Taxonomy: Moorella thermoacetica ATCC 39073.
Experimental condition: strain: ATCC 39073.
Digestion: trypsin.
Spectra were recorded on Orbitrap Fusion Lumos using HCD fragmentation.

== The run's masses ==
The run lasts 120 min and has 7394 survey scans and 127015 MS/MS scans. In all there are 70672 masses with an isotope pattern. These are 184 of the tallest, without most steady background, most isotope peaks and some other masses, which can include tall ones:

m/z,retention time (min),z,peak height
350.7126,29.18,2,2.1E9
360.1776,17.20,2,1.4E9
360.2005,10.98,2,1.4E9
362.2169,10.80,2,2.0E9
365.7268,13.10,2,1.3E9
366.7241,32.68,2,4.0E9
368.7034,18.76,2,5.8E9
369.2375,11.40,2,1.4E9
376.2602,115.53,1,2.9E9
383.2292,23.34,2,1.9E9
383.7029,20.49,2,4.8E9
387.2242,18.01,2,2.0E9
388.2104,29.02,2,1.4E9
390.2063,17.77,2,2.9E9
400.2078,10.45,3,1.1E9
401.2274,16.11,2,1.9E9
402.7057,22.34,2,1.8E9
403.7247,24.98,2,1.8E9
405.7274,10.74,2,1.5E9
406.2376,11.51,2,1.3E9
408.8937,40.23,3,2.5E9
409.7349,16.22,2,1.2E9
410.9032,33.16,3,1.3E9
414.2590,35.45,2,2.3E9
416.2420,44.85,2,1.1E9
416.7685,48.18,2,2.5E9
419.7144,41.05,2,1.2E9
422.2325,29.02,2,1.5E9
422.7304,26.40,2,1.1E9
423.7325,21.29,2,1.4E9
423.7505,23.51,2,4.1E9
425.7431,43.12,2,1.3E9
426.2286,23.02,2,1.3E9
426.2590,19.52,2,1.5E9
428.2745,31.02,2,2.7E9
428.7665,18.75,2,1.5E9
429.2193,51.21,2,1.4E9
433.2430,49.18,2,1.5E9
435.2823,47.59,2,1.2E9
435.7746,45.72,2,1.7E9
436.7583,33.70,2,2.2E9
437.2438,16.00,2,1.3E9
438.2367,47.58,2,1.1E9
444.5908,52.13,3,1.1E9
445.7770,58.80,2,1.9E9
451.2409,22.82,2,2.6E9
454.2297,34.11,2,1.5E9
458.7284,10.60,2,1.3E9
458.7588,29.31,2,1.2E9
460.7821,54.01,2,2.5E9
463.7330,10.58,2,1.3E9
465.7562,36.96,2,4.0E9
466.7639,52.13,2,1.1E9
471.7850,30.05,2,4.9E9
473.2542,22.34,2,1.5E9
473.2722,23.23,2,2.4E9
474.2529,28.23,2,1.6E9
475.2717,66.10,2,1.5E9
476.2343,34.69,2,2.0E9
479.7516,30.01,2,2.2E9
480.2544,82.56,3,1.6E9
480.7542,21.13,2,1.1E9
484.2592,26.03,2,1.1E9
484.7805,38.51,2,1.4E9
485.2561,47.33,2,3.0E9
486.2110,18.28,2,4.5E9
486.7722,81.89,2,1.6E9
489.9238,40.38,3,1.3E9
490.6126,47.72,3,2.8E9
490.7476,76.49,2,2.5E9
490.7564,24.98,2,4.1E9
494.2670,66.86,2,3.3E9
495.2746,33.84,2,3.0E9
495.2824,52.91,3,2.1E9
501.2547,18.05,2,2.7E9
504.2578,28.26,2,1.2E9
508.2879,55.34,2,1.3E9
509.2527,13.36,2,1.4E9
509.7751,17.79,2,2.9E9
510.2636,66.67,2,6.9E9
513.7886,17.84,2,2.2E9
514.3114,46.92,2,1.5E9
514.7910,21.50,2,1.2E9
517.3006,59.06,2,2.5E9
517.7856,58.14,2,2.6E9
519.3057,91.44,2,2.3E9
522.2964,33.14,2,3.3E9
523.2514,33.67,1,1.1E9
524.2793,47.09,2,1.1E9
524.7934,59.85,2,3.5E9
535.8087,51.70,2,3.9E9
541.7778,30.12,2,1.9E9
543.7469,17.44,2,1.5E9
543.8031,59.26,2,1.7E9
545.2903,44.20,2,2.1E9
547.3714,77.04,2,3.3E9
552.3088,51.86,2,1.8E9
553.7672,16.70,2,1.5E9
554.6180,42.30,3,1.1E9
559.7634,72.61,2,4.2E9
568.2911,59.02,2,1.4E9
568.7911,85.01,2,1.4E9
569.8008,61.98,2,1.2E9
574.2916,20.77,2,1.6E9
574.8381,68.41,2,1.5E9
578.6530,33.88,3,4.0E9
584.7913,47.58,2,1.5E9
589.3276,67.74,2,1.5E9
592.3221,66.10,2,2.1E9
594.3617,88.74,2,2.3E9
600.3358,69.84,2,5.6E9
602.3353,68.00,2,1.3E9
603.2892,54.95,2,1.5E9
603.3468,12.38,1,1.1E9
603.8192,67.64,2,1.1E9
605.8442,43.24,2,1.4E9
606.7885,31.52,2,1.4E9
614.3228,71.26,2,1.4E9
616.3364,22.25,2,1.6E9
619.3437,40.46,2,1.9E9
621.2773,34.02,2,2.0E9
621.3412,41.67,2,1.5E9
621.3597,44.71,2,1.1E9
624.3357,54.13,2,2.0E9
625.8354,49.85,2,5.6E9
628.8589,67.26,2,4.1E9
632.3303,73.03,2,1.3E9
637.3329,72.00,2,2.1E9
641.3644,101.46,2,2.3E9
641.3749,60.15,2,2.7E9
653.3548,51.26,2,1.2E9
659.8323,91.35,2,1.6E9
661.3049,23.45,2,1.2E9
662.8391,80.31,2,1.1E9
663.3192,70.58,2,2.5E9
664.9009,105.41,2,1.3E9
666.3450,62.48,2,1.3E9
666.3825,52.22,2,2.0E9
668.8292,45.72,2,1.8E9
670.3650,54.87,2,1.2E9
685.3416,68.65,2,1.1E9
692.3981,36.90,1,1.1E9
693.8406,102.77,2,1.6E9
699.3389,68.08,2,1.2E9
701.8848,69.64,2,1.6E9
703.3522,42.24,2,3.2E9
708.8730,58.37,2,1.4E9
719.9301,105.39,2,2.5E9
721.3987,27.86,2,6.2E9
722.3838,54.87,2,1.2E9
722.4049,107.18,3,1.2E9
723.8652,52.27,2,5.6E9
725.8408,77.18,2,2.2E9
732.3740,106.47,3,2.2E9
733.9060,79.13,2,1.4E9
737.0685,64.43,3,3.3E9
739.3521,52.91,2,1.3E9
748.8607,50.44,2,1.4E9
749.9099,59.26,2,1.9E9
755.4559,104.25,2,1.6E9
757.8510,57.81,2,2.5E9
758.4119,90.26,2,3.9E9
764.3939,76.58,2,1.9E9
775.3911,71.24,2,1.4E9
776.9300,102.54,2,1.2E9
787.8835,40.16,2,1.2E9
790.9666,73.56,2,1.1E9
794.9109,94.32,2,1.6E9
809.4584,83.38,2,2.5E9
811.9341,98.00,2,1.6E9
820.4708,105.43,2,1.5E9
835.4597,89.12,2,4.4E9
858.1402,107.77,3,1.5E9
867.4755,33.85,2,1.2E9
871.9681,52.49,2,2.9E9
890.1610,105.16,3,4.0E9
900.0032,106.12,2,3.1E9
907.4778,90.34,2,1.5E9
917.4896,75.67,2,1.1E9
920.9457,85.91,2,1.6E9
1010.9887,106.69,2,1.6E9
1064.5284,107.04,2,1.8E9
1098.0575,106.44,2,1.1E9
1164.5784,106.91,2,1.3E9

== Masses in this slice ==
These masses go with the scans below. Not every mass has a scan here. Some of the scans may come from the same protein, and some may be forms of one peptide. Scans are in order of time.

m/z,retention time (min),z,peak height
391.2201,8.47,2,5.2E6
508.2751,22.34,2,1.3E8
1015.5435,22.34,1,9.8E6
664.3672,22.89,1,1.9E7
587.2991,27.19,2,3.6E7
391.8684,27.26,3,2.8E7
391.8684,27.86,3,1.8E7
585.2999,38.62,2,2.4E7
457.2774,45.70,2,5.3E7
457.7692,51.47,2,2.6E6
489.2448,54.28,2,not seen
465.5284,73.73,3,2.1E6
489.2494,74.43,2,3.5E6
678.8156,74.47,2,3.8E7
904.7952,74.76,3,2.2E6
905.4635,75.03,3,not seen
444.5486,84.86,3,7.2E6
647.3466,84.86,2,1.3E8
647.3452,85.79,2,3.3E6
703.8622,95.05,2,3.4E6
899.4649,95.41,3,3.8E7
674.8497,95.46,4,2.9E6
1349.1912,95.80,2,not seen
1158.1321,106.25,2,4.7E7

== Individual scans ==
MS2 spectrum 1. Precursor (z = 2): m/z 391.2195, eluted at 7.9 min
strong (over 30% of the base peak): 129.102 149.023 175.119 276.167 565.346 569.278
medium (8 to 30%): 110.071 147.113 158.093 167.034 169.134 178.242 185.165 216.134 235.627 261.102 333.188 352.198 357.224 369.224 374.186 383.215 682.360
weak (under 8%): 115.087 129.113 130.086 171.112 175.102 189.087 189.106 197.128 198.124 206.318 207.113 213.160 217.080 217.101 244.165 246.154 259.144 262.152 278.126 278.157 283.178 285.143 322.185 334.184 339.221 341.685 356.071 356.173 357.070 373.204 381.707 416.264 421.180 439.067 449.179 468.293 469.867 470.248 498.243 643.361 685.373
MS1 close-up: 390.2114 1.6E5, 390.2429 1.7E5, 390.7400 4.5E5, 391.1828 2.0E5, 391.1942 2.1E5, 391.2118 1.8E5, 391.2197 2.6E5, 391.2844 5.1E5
Assignment: VIADHAR (0.99)
From: Alanine--tRNA ligase (alaS, Q2RHZ3)
Fragment ions:
m/z 175.119: y1
m/z 246.154: y2
m/z 383.215: y3
m/z 498.243: y4
m/z 569.278: y5
m/z 285.143: y5++
m/z 682.360: y6
m/z 341.685: y6++
m/z 213.160: b2
m/z 158.093: y1-NH3
m/z 185.165: a2
m/z 110.071: H immonium
m/z 129.113: R immonium

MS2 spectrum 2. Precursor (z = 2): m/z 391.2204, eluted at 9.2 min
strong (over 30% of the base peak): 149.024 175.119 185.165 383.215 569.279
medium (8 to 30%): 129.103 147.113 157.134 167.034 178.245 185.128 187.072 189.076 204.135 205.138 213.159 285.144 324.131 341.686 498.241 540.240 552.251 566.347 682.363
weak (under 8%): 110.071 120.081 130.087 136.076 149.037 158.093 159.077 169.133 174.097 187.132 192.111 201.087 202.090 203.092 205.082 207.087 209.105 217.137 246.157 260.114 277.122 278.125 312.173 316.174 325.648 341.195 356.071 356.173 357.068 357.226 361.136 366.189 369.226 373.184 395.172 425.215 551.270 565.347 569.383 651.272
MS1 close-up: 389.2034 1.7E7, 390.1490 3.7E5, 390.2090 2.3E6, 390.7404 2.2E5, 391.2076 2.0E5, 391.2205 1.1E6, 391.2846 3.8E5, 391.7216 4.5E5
The same precursor as scan 1. Shared peaks include that scan's y1, y2, y3, y4, y5, y5++, y6 and y6++.
Assignment: VIADHAR (0.99)
From: Alanine--tRNA ligase (alaS, Q2RHZ3)
Fragment ions:
m/z 175.119: y1
m/z 246.157: y2
m/z 383.215: y3
m/z 498.241: y4
m/z 569.279: y5
m/z 285.144: y5++
m/z 682.363: y6
m/z 341.686: y6++
m/z 213.159: b2
m/z 158.093: y1-NH3
m/z 366.189: y3-NH3
m/z 551.270: y5-H2O
m/z 552.251: y5-NH3
m/z 185.165: a2
m/z 157.134: IA-CO internal
m/z 159.077: AD-CO internal
m/z 185.128: IA internal
m/z 187.072: AD internal
m/z 209.105: HA internal
m/z 324.131: ADH internal
m/z 110.071: H immonium

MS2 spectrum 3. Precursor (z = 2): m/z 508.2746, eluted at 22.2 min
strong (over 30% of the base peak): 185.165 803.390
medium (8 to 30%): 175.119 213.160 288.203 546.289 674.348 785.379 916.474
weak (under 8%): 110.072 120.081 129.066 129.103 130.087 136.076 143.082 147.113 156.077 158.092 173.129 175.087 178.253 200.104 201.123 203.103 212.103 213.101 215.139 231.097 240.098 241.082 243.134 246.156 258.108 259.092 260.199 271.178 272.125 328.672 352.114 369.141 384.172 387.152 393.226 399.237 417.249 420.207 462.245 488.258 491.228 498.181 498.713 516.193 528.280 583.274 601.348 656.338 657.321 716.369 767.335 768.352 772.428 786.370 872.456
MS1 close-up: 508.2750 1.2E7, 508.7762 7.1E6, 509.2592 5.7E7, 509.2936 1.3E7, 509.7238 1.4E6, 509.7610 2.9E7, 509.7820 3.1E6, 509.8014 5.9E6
Assignment: VIEQEEIR (0.99)
From: Alanine--tRNA ligase (alaS, Q2RHZ3)
Fragment ions:
m/z 175.119: y1
m/z 288.203: y2
m/z 417.249: y3
m/z 546.289: y4
m/z 674.348: y5
m/z 803.390: y6
m/z 916.474: y7
m/z 213.160: b2
m/z 158.092: y1-NH3
m/z 271.178: y2-NH3
m/z 399.237: y3-H2O
m/z 528.280: y4-H2O
m/z 656.338: y5-H2O
m/z 657.321: y5-NH3
m/z 328.672: y5-H2O++
m/z 785.379: y6-H2O
m/z 786.370: y6-NH3
m/z 185.165: a2
m/z 215.139: IE-CO internal
m/z 231.097: EE-CO internal
m/z 240.098: EQ-H2O internal
m/z 241.082: EE-H2O internal
m/z 243.134: IE internal
m/z 258.108: EQ internal
m/z 259.092: EE internal
m/z 369.141: EQE-H2O internal
m/z 387.152: EQE internal
m/z 516.193: EQEE internal

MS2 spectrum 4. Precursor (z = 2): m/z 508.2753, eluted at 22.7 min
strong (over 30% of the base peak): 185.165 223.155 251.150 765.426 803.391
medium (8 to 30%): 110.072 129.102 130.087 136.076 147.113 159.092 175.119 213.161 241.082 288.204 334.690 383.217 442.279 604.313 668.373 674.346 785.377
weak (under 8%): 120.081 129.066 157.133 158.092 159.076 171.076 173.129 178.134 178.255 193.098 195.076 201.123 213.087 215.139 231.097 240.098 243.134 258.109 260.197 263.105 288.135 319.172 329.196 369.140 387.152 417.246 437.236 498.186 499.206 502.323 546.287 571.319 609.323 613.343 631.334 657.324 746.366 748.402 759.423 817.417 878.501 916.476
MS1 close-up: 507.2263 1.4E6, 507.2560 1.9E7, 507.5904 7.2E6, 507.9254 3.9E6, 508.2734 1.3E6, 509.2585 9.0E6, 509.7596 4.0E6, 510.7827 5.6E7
Same precursor as scan 3. Recurring here: that scan's b2, y1, y2, y3, y4, y5, y6 and y7.
Assignment: VIEQEEIR (0.99)
From: Alanine--tRNA ligase (alaS, Q2RHZ3)
Fragment ions:
m/z 175.119: y1
m/z 288.204: y2
m/z 417.246: y3
m/z 546.287: y4
m/z 674.346: y5
m/z 803.391: y6
m/z 916.476: y7
m/z 213.161: b2
m/z 158.092: y1-NH3
m/z 657.324: y5-NH3
m/z 785.377: y6-H2O
m/z 185.165: a2
m/z 369.140: EQE-H2O internal
m/z 387.152: EQE internal
Apparently also in the isolation window: HLPPELPGR (2+, m/z 508.29): b2 251.150, y3 329.196, y4 442.279, y5 571.319, y6 668.373, y7 765.426

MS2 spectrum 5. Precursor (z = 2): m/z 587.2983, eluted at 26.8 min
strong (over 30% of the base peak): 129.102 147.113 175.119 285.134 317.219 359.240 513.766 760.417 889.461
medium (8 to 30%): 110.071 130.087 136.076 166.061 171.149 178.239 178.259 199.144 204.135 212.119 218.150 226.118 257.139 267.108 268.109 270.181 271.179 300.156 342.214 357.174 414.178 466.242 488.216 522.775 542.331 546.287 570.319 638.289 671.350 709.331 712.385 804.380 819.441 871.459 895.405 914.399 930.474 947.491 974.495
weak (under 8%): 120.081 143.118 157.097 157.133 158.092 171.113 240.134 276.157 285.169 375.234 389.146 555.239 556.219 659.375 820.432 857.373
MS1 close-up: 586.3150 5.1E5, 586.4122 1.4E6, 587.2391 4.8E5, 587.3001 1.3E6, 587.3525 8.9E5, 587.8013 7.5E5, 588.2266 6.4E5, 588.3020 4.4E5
Assignment: FHETLNDGLK (0.99)
From: Alanine--tRNA ligase (alaS, Q2RHZ3)
Fragment ions:
m/z 147.113: y1
m/z 317.219: y3
m/z 546.287: y5
m/z 659.375: y6
m/z 760.417: y7
m/z 889.461: y8
m/z 513.766: y9++
m/z 285.134: b2
m/z 414.178: b3
m/z 857.373: b7
m/z 914.399: b8
m/z 129.102: y1-H2O
m/z 130.087: y1-NH3
m/z 871.459: y8-H2O
m/z 257.139: a2
m/z 143.118: GL-CO internal
m/z 171.113: GL internal
m/z 267.108: HE internal
m/z 110.071: H immonium
m/z 120.081: F immonium

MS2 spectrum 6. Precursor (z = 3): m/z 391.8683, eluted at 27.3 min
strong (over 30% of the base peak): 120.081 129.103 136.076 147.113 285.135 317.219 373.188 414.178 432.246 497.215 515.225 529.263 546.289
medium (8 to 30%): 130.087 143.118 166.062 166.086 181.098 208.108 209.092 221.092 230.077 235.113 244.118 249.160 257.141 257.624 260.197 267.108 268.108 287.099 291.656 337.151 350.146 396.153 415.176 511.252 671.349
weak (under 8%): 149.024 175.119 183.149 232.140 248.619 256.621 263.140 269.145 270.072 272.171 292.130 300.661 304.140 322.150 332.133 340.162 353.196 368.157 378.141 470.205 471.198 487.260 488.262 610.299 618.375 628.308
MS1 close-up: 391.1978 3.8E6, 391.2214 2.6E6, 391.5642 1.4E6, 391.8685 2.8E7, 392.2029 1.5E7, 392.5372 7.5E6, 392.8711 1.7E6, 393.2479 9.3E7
The same neutral mass as scan 5, at another charge and at about the same time. Recurring here: scan 5's b2, b3, y1, y3 and y5.
Assignment: FHETLNDGLK (0.99)
From: Alanine--tRNA ligase (alaS, Q2RHZ3)
Fragment ions:
m/z 147.113: y1
m/z 260.197: y2
m/z 317.219: y3
m/z 432.246: y4
m/z 546.289: y5
m/z 285.135: b2
m/z 414.178: b3
m/z 515.225: b4
m/z 628.308: b5
m/z 129.103: y1-H2O
m/z 130.087: y1-NH3
m/z 529.263: y5-NH3
m/z 497.215: b4-H2O
m/z 610.299: b5-H2O
m/z 257.141: a2
m/z 230.077: ND internal
m/z 267.108: HE internal
m/z 287.099: NDG internal
m/z 350.146: HET-H2O internal
m/z 368.157: HET internal
m/z 120.081: F immonium

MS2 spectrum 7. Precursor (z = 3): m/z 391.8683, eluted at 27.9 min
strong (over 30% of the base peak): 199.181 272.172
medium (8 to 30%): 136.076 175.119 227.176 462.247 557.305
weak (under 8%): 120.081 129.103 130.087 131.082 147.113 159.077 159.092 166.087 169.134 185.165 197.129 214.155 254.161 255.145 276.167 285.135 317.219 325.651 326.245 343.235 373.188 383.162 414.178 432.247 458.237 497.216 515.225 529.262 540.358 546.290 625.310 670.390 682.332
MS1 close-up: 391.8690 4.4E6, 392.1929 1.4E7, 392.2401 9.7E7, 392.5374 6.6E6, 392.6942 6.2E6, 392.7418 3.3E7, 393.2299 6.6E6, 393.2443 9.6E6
The same precursor as scan 6. The peaks in common include that scan's b2, b3, b4, y1, y3, y4 and y5.
Assignment: FHETLNDGLK (0.90)
From: Alanine--tRNA ligase (alaS, Q2RHZ3)
Fragment ions:
m/z 147.113: y1
m/z 317.219: y3
m/z 432.247: y4
m/z 546.290: y5
m/z 285.135: b2
m/z 414.178: b3
m/z 515.225: b4
m/z 129.103: y1-H2O
m/z 130.087: y1-NH3
m/z 529.262: y5-NH3
m/z 497.216: b4-H2O
m/z 120.081: F immonium
Apparently also in the isolation window: LIVADPR (2+, m/z 392.24): y1 175.119, b2 227.176, y2 272.172, b3 326.245, y4 458.237, y5 557.305, y6 670.390

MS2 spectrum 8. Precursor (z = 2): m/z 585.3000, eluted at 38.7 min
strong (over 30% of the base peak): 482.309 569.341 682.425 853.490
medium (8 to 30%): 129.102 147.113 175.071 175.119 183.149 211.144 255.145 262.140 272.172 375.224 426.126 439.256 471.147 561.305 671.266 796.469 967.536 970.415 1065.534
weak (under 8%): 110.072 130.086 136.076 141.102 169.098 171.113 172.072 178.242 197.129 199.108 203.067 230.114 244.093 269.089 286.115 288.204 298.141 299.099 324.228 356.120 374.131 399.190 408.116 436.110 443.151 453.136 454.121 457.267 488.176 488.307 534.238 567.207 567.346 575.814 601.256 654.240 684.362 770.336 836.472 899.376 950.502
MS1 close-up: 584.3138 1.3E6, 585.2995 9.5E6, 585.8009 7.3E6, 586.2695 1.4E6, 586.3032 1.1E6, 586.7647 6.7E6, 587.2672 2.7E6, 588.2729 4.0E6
Assignment: DSNGNLSPLPR (0.99)
From: Alanine--tRNA ligase (alaS, Q2RHZ3)
Fragment ions:
m/z 175.119: y1
m/z 272.172: y2
m/z 482.309: y4
m/z 569.341: y5
m/z 682.425: y6
m/z 796.469: y7
m/z 853.490: y8
m/z 967.536: y9
m/z 203.067: b2
m/z 374.131: b4
m/z 488.176: b5
m/z 601.256: b6
m/z 255.145: y2-NH3
m/z 950.502: y9-NH3
m/z 299.099: b3-H2O
m/z 356.120: b4-H2O
m/z 471.147: b5-NH3
m/z 671.266: b7-NH3
m/z 175.071: a2
m/z 172.072: NG internal
m/z 183.149: PL-CO internal
m/z 211.144: PL internal
m/z 286.115: NGN internal

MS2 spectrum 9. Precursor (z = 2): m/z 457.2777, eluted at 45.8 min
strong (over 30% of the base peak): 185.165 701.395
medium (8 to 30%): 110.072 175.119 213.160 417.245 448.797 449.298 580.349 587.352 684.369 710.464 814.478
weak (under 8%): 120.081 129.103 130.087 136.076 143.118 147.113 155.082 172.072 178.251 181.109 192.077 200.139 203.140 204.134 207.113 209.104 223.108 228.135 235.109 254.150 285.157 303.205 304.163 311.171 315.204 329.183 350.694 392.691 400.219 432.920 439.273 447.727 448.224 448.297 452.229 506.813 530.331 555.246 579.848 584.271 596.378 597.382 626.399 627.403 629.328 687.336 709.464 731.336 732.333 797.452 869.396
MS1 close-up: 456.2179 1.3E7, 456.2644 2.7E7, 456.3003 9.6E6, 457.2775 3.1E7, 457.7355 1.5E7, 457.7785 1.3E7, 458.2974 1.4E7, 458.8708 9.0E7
Assignment: VLNGILER (0.99)
From: Alanine--tRNA ligase (alaS, Q2RHZ3)
Fragment ions:
m/z 175.119: y1
m/z 304.163: y2
m/z 417.245: y3
m/z 530.331: y4
m/z 587.352: y5
m/z 701.395: y6
m/z 814.478: y7
m/z 213.160: b2
m/z 400.219: y3-NH3
m/z 684.369: y6-NH3
m/z 797.452: y7-NH3
m/z 185.165: a2
m/z 172.072: NG internal
m/z 200.139: LN-CO internal
m/z 228.135: LN internal
m/z 285.157: LNG internal

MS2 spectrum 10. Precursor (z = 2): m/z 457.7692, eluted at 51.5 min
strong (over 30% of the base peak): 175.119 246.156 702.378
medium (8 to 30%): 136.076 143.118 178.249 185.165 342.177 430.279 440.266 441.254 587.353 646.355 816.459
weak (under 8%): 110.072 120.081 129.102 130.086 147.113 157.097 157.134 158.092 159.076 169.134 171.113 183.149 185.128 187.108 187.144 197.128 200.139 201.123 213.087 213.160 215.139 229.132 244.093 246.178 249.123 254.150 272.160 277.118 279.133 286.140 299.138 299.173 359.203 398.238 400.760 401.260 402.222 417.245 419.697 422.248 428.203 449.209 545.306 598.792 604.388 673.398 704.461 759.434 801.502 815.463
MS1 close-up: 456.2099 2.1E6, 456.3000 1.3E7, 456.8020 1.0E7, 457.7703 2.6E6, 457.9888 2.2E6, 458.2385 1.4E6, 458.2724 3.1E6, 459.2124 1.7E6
Relative to scan 9, the neutral mass is about 0.98 Da heavier. The peaks in common include that scan's b2, y1, y3 and y5. Shifted by that mass: scan 9's y6 to 702.378, y7 to 815.463.
Assignment: VLN[+0.9840]GILER (0.99)
From: Alanine--tRNA ligase (alaS, Q2RHZ3)
Fragment ions:
m/z 175.119: y1
m/z 417.245: y3
m/z 587.353: y5
m/z 702.378: y6
m/z 815.463: y7
m/z 213.160: b2
m/z 158.092: y1-NH3
m/z 185.165: a2
m/z 286.140: LN[+0.9840]G internal

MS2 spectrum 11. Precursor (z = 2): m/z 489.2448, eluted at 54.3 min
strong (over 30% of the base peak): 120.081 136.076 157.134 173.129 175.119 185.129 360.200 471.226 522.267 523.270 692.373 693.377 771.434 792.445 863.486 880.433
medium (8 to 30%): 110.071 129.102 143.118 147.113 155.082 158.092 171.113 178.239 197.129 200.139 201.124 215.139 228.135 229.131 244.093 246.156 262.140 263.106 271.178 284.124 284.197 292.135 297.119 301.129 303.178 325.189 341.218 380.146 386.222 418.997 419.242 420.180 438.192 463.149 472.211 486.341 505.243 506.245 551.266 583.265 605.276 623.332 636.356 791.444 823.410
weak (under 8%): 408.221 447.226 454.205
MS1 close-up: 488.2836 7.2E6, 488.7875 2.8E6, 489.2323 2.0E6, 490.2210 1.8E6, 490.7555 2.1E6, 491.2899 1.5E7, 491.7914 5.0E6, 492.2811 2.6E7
Assignment: PGEAGFPFR (0.99)
From: Alanine--tRNA ligase (alaS, Q2RHZ3)
Fragment ions:
m/z 175.119: y1
m/z 419.242: y3
m/z 623.332: y5
m/z 823.410: y7
m/z 880.433: y8
m/z 155.082: b2
m/z 284.124: b3
m/z 158.092: y1-NH3
m/z 120.081: F immonium

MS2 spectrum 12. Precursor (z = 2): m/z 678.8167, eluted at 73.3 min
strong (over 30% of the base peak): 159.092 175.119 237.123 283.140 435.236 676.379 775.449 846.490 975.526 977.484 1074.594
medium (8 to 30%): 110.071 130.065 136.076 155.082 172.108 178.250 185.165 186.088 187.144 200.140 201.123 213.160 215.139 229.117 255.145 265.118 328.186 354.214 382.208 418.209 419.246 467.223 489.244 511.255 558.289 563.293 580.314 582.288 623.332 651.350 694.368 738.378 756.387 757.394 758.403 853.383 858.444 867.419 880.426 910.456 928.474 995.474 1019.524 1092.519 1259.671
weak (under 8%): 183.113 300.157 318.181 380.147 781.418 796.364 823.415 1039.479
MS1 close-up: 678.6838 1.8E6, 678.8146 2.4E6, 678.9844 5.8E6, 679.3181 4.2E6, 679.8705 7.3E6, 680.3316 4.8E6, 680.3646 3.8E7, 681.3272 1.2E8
Relative to scan 11, the neutral mass is about 379.14 Da heavier. The peaks in common include scan 11's y1, y3, y5, y7 and y8.
Assignment: TYDPGEAGFPFR (0.99)
From: Alanine--tRNA ligase (alaS, Q2RHZ3)
Fragment ions:
m/z 175.119: y1
m/z 419.246: y3
m/z 623.332: y5
m/z 694.368: y6
m/z 823.415: y7
m/z 880.426: y8
m/z 977.484: y9
m/z 489.244: y9++
m/z 1092.519: y10
m/z 265.118: b2
m/z 380.147: b3
m/z 237.123: a2
m/z 136.076: Y immonium

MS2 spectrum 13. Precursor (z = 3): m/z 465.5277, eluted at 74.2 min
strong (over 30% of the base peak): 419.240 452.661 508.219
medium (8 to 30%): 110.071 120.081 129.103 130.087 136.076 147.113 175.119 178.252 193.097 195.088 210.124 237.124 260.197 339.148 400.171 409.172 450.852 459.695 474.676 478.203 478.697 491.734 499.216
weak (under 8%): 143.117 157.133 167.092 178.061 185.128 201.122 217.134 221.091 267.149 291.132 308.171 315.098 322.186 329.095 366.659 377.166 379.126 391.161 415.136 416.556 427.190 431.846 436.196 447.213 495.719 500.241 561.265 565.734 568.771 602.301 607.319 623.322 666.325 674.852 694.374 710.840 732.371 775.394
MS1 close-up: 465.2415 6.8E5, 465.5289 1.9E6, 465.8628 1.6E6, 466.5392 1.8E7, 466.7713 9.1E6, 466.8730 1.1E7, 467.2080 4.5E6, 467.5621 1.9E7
Compared with scan 12, this peptide measures about 37.94 Da heavier. The peaks in common include that scan's y1, y3, y5 and y6. Moved by the same mass, divided by the ion's charge: scan 12's y9++ to 508.219.
Assignment: TYDPGEAGFPFR, carrying a calcium ion in place of two protons (+37.947 Da) at an undetermined site (0.90)
From: Alanine--tRNA ligase (alaS, Q2RHZ3)
Fragment ions:
m/z 175.119: y1
m/z 322.186: y2
m/z 419.240: y3
m/z 210.124: y3++
m/z 623.322: y5
m/z 694.374: y6
m/z 459.695: y8++
m/z 508.219: y9++
m/z 339.148: y9+++
m/z 565.734: y10++
m/z 431.846: y11+++
m/z 499.216: y9-H2O++
m/z 237.124: a2
m/z 120.081: F immonium
m/z 136.076: Y immonium

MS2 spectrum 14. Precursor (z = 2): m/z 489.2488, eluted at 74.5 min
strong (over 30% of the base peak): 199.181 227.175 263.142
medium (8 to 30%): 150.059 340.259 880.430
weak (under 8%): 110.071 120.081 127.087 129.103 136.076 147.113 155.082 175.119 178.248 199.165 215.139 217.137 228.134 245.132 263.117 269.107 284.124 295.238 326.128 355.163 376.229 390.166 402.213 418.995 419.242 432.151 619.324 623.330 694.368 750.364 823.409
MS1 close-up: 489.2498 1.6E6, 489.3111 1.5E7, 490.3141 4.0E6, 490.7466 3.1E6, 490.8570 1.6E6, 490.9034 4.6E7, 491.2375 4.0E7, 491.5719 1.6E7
Same precursor as scan 11, but 20 min later. Shared peaks include that scan's b2, b3, y1, y3, y5, y7 and y8.
Assignment: PGEAGFPFR (0.90)
From: Alanine--tRNA ligase (alaS, Q2RHZ3)
Fragment ions:
m/z 175.119: y1
m/z 419.242: y3
m/z 623.330: y5
m/z 694.368: y6
m/z 823.409: y7
m/z 880.430: y8
m/z 155.082: b2
m/z 284.124: b3
m/z 355.163: b4
m/z 402.213: y3-NH3
m/z 127.087: a2
m/z 120.081: F immonium

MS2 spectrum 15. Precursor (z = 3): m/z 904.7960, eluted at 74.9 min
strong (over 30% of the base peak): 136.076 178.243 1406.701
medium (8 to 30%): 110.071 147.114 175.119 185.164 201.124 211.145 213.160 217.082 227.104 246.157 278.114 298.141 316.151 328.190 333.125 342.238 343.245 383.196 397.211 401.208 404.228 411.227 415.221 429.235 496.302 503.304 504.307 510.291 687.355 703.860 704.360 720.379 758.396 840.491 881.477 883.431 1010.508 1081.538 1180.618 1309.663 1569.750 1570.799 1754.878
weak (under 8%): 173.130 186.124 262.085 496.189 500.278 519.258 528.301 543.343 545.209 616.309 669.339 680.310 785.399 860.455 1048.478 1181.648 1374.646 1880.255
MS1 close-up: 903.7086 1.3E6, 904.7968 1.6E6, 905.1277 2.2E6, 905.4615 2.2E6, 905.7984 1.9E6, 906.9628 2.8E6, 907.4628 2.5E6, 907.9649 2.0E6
Assignment: LVDTVVAIM[+15.9949]GGAYPEVAEQQEHIAR (0.99)
From: Alanine--tRNA ligase (alaS, Q2RHZ3)
Fragment ions:
m/z 175.119: y1
m/z 246.157: y2
m/z 496.302: y4
m/z 1010.508: y8
m/z 1081.538: y9
m/z 1180.618: y10
m/z 1309.663: y11
m/z 1406.701: y12
m/z 703.860: y12++
m/z 1569.750: y13
m/z 785.399: y13++
m/z 1754.878: y16
m/z 213.160: b2
m/z 328.190: b3
m/z 429.235: b4
m/z 528.301: b5
m/z 411.227: b4-H2O
m/z 510.291: b5-H2O
m/z 185.164: a2
m/z 173.130: TV-CO internal
m/z 201.124: TV internal
m/z 217.082: DT internal
m/z 227.104: PE internal
m/z 262.085: M[+15.9949]GG internal
m/z 298.141: VDT-H2O internal
m/z 316.151: VDT internal
m/z 333.125: M[+15.9949]GGA internal
m/z 397.211: PEVA internal
m/z 415.221: VDTV internal
m/z 110.071: H immonium
m/z 136.076: Y immonium
m/z 704.360: y12++ M+1

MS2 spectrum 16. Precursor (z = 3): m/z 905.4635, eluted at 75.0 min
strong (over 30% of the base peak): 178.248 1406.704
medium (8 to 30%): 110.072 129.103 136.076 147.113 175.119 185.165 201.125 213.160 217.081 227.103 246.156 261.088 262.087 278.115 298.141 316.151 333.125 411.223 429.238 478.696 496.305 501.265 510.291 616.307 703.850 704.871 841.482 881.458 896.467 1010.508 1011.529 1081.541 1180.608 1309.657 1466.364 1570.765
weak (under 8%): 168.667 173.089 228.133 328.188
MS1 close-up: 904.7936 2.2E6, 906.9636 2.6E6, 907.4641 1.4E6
Assignment: LVDTVVAIM[+15.9949]GGAYPEVAEQQEHIAR isolated at M+2 (0.99)
From: Alanine--tRNA ligase (alaS, Q2RHZ3)
Fragment ions:
m/z 175.119: y1
m/z 246.156: y2
m/z 496.305: y4
m/z 881.458: y7
m/z 1010.508: y8
m/z 1081.541: y9
m/z 1180.608: y10
m/z 1309.657: y11
m/z 1406.704: y12
m/z 703.850: y12++
m/z 213.160: b2
m/z 328.188: b3
m/z 429.238: b4
m/z 411.223: b4-H2O
m/z 510.291: b5-H2O
m/z 185.165: a2
m/z 201.125: TV internal
m/z 217.081: DT internal
m/z 227.103: PE internal
m/z 262.087: M[+15.9949]GG internal
m/z 298.141: VDT-H2O internal
m/z 316.151: VDT internal
m/z 333.125: M[+15.9949]GGA internal
m/z 110.072: H immonium
m/z 136.076: Y immonium

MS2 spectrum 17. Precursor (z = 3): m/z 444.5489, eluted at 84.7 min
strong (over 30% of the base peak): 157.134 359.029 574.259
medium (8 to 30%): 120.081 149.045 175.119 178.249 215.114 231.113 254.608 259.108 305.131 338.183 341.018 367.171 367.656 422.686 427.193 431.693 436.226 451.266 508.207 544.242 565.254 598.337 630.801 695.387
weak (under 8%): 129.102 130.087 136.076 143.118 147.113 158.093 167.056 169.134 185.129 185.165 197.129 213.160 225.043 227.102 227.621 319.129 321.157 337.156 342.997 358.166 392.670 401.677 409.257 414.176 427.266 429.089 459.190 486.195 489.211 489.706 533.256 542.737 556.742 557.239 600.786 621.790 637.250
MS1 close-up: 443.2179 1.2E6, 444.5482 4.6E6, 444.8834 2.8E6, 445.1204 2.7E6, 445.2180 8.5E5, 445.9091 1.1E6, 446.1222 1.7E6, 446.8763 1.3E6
Assignment: ALGIDEPFLYR plus a calcium ion in place of two protons (+37.947 Da), site not determined (0.90)
From: Alanine--tRNA ligase (alaS, Q2RHZ3)
Fragment ions:
m/z 175.119: y1
m/z 338.183: y2
m/z 451.266: y3
m/z 598.337: y4
m/z 695.387: y5
m/z 489.211: y7++
m/z 574.259: y9++
m/z 630.801: y10++
m/z 185.129: b2
m/z 508.207: b5
m/z 637.250: b6
m/z 158.093: y1-NH3
m/z 321.157: y2-NH3
m/z 565.254: y9-H2O++
m/z 621.790: y10-H2O++
m/z 157.134: a2
m/z 120.081: F immonium
m/z 136.076: Y immonium

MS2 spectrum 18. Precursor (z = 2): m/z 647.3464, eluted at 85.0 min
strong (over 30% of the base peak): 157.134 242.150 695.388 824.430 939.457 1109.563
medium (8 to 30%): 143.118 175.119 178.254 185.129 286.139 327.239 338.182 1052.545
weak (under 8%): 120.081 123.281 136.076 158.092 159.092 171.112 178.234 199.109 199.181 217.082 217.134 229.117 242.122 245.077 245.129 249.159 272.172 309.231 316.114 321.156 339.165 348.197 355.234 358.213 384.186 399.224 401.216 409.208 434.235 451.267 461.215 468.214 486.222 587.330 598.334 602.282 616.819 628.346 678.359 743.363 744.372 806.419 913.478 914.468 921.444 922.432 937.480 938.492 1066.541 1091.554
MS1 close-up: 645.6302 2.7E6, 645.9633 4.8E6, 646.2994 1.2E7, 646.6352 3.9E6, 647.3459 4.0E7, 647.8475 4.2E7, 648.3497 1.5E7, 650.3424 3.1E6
Against scan 17, this peptide measures about 37.95 Da lighter. Recurring here: that scan's b2, y1, y2, y3, y4 and y5.
Assignment: ALGIDEPFLYR (0.99)
From: Alanine--tRNA ligase (alaS, Q2RHZ3)
Fragment ions:
m/z 175.119: y1
m/z 338.182: y2
m/z 451.267: y3
m/z 598.334: y4
m/z 695.388: y5
m/z 348.197: y5++
m/z 824.430: y6
m/z 939.457: y7
m/z 1052.545: y8
m/z 1109.563: y9
m/z 185.129: b2
m/z 242.150: b3
m/z 355.234: b4
m/z 158.092: y1-NH3
m/z 321.156: y2-NH3
m/z 434.235: y3-NH3
m/z 806.419: y6-H2O
m/z 921.444: y7-H2O
m/z 922.432: y7-NH3
m/z 1091.554: y9-H2O
m/z 938.492: b9-H2O
m/z 157.134: a2
m/z 327.239: a4
m/z 143.118: LG-CO internal
m/z 171.112: LG internal
m/z 217.082: DE-CO internal
m/z 217.134: PF-CO internal
m/z 229.117: ID internal
m/z 245.077: DE internal
m/z 245.129: PF internal
m/z 286.139: GID internal
m/z 358.213: PFL internal
m/z 399.224: LGID internal
m/z 120.081: F immonium
m/z 136.076: Y immonium

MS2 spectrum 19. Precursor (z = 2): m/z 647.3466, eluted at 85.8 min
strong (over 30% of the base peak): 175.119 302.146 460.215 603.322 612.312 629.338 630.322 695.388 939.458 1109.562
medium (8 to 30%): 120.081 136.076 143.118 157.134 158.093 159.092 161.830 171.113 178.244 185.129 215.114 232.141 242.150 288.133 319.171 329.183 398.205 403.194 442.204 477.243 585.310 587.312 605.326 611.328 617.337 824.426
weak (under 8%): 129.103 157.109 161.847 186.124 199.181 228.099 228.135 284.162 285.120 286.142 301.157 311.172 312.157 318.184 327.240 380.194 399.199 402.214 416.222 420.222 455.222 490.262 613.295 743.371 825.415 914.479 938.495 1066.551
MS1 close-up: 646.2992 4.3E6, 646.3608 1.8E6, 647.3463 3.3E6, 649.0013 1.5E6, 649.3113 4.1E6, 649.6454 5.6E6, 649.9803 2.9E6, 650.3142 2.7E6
Same precursor as scan 18. Recurring here: that scan's b2, b3, y1, y5, y6, y7 and y9.
Assignment: ALGIDEPFLYR (0.99)
From: Alanine--tRNA ligase (alaS, Q2RHZ3)
Fragment ions:
m/z 175.119: y1
m/z 695.388: y5
m/z 824.426: y6
m/z 939.458: y7
m/z 1109.562: y9
m/z 185.129: b2
m/z 242.150: b3
m/z 157.109: y1-H2O
m/z 158.093: y1-NH3
m/z 825.415: b8-H2O
m/z 938.495: b9-H2O
m/z 157.134: a2
m/z 286.142: GID internal
m/z 120.081: F immonium
m/z 136.076: Y immonium

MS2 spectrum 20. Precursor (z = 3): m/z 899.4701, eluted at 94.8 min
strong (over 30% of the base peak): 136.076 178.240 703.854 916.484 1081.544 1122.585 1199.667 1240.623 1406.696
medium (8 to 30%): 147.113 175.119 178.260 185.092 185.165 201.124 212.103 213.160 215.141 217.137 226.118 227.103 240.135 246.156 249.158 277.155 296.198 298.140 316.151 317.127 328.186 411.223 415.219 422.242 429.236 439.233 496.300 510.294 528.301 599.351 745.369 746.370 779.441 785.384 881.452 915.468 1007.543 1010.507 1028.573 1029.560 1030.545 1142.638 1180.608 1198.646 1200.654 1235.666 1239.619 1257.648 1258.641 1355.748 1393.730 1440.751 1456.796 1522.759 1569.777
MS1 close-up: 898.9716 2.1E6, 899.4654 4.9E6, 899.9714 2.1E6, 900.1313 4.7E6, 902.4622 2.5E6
Compared with scan 15, the neutral mass is about 15.98 Da lighter. Shared peaks include scan 15's y4, y8, y9, y10, y12, y12++, y13 and y13++.
Assignment: LVDTVVAIMGGAYPEVAEQQEHIAR (0.90)
From: Alanine--tRNA ligase (alaS, Q2RHZ3)
Fragment ions:
m/z 175.119: y1
m/z 246.156: y2
m/z 496.300: y4
m/z 881.452: y7
m/z 1010.507: y8
m/z 1081.544: y9
m/z 1180.608: y10
m/z 1406.696: y12
m/z 703.854: y12++
m/z 1569.777: y13
m/z 785.384: y13++
m/z 213.160: b2
m/z 328.186: b3
m/z 429.236: b4
m/z 528.301: b5
m/z 411.223: b4-H2O
m/z 510.294: b5-H2O
m/z 185.165: a2
m/z 298.140: VDT-H2O internal
m/z 316.151: VDT internal
m/z 317.127: MGGA internal
m/z 415.219: VDTV internal
m/z 136.076: Y immonium

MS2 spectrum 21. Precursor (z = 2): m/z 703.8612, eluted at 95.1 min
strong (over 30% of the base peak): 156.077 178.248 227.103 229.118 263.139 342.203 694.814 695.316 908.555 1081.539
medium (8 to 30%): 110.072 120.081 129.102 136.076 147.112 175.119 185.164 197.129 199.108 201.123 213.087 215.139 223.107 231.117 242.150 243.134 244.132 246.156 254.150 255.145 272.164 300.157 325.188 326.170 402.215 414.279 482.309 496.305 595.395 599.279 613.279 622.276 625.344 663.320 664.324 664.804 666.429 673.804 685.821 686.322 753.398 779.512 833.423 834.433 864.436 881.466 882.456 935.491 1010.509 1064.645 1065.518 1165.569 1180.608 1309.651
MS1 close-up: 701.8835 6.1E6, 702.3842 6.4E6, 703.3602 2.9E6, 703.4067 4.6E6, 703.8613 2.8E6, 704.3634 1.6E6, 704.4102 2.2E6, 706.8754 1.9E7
Against scan 20, this peptide measures about 1289.68 Da lighter. Recurring here: scan 20's y1, y2, y4, y7, y8, y9 and y10.
Assignment: PEVAEQQEHIAR (0.90)
From: Alanine--tRNA ligase (alaS, Q2RHZ3)
Fragment ions:
m/z 175.119: y1
m/z 246.156: y2
m/z 496.305: y4
m/z 625.344: y5
m/z 753.398: y6
m/z 881.466: y7
m/z 1010.509: y8
m/z 1081.539: y9
m/z 1180.608: y10
m/z 1309.651: y11
m/z 227.103: b2
m/z 326.170: b3
m/z 864.436: y7-NH3
m/z 199.108: a2
m/z 300.157: EVA internal
m/z 110.072: H immonium

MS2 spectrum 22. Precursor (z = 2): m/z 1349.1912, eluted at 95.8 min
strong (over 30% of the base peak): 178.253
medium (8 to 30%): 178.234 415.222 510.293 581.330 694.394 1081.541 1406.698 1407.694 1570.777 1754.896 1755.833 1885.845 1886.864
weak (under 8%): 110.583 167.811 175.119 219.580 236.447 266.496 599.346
Assignment: LVDTVVAIMGGAYPEVAEQQ[+0.9840]EHIAR (0.20); or LVDTVVAIMGGAYPEVAEQ[+0.9840]QEHIAR (0.20); or anything else (0.60)
The site of the modification is ambiguous.
From: Alanine--tRNA ligase (alaS, Q2RHZ3), if the peptide is right
Fragment ions for the first candidate:
m/z 175.119: y1
m/z 1407.694: y12
m/z 1570.777: y13
m/z 1755.833: y16
m/z 1886.864: y17
m/z 510.293: b5-H2O
m/z 415.222: VDTV internal

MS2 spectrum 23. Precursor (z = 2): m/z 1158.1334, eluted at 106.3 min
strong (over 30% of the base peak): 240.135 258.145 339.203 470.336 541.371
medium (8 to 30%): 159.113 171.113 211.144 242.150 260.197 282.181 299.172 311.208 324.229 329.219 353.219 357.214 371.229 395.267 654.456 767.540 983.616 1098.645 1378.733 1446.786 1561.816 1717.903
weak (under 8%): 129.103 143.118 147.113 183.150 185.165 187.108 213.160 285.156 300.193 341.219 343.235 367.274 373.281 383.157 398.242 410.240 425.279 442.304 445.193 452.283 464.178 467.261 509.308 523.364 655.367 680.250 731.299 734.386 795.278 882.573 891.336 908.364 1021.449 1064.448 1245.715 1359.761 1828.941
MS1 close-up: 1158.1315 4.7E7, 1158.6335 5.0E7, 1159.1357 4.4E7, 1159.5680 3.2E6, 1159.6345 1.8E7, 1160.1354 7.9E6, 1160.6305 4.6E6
Assignment: VASVLQGVDSNFDTDLIAPLIK (0.50); or VASVLQGVDSNFDTDLLAPLIK (0.50)
Mass alone cannot separate the I and L versions.
From: Alanine--tRNA ligase (alaS, Q2RHZ3)
Fragment ions for the first candidate:
m/z 147.113: y1
m/z 260.197: y2
m/z 373.281: y3
m/z 470.336: y4
m/z 541.371: y5
m/z 654.456: y6
m/z 767.540: y7
m/z 882.573: y8
m/z 983.616: y9
m/z 1098.645: y10
m/z 1245.715: y11
m/z 1359.761: y12
m/z 1446.786: y13
m/z 1561.816: y14
m/z 1717.903: y16
m/z 171.113: b2
m/z 258.145: b3
m/z 357.214: b4
m/z 129.103: y1-H2O
m/z 1828.941: y17-NH3
m/z 240.135: b3-H2O
m/z 339.203: b4-H2O
m/z 452.283: b5-H2O
m/z 143.118: a2
m/z 329.219: a4
m/z 159.113: SV-CO internal
m/z 183.150: PL-CO internal
m/z 185.165: VL-CO internal
m/z 187.108: SV internal
m/z 211.144: PL internal
m/z 213.160: VL internal
m/z 242.150: LQ internal
m/z 282.181: IAP internal
m/z 285.156: QGV internal
m/z 299.172: LQG internal
m/z 300.193: SVL internal
m/z 324.229: PLI internal
m/z 341.219: VLQ internal
m/z 371.229: ASVL internal
m/z 395.267: LIAP internal
m/z 398.242: VLQG internal
m/z 445.193: DTDL internal
m/z 464.178: DSNF internal

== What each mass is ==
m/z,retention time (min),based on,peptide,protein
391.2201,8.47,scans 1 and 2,VIADHAR,alaS
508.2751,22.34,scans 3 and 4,VIEQEEIR,alaS
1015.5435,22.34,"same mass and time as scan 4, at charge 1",VIEQEEIR,alaS
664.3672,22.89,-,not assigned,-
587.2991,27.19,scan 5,FHETLNDGLK,alaS
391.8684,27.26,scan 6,FHETLNDGLK,alaS
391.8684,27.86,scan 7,FHETLNDGLK,alaS
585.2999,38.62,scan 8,DSNGNLSPLPR,alaS
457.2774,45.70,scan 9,VLNGILER,alaS
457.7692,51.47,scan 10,VLN[+0.9840]GILER,alaS
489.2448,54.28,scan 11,PGEAGFPFR,alaS
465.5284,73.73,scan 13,TYDPGEAGFPFR with a calcium ion in place of two protons (+37.947 Da) (unlocalised),alaS
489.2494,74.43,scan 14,PGEAGFPFR,alaS
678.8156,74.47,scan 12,TYDPGEAGFPFR,alaS
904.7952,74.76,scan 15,LVDTVVAIM[+15.9949]GGAYPEVAEQQEHIAR,alaS
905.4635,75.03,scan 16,LVDTVVAIM[+15.9949]GGAYPEVAEQQEHIAR isolated at M+2,alaS
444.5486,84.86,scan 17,"ALGIDEPFLYR, carrying a calcium ion in place of two protons (+37.947 Da) at an undetermined site",alaS
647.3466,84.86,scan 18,ALGIDEPFLYR,alaS
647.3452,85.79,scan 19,ALGIDEPFLYR,alaS
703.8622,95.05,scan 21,PEVAEQQEHIAR,alaS
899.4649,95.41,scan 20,LVDTVVAIMGGAYPEVAEQQEHIAR,alaS
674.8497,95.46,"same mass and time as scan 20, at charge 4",LVDTVVAIMGGAYPEVAEQQEHIAR,alaS
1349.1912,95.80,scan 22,LVDTVVAIMGGAYPEVAEQQ[+0.9840]EHIAR (only a guess),"alaS, if the peptide is right"
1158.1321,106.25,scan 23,VASVLQGVDSNFDTDLIAPLIK (I or L uncertain),alaS

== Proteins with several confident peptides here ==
- Scans 1, 2, 3, 4, 5, 6, 7, 8, 9, 10, 11, 12, 13, 14, 15, 16, 17, 18, 19, 20, 21 and 23: 11 peptides of Alanine--tRNA ligase (alaS, Q2RHZ3). These scans cover residues 213-223, 235-256, 265-283 and 317-378 of its 881 residues. Scan 22 may belong here too.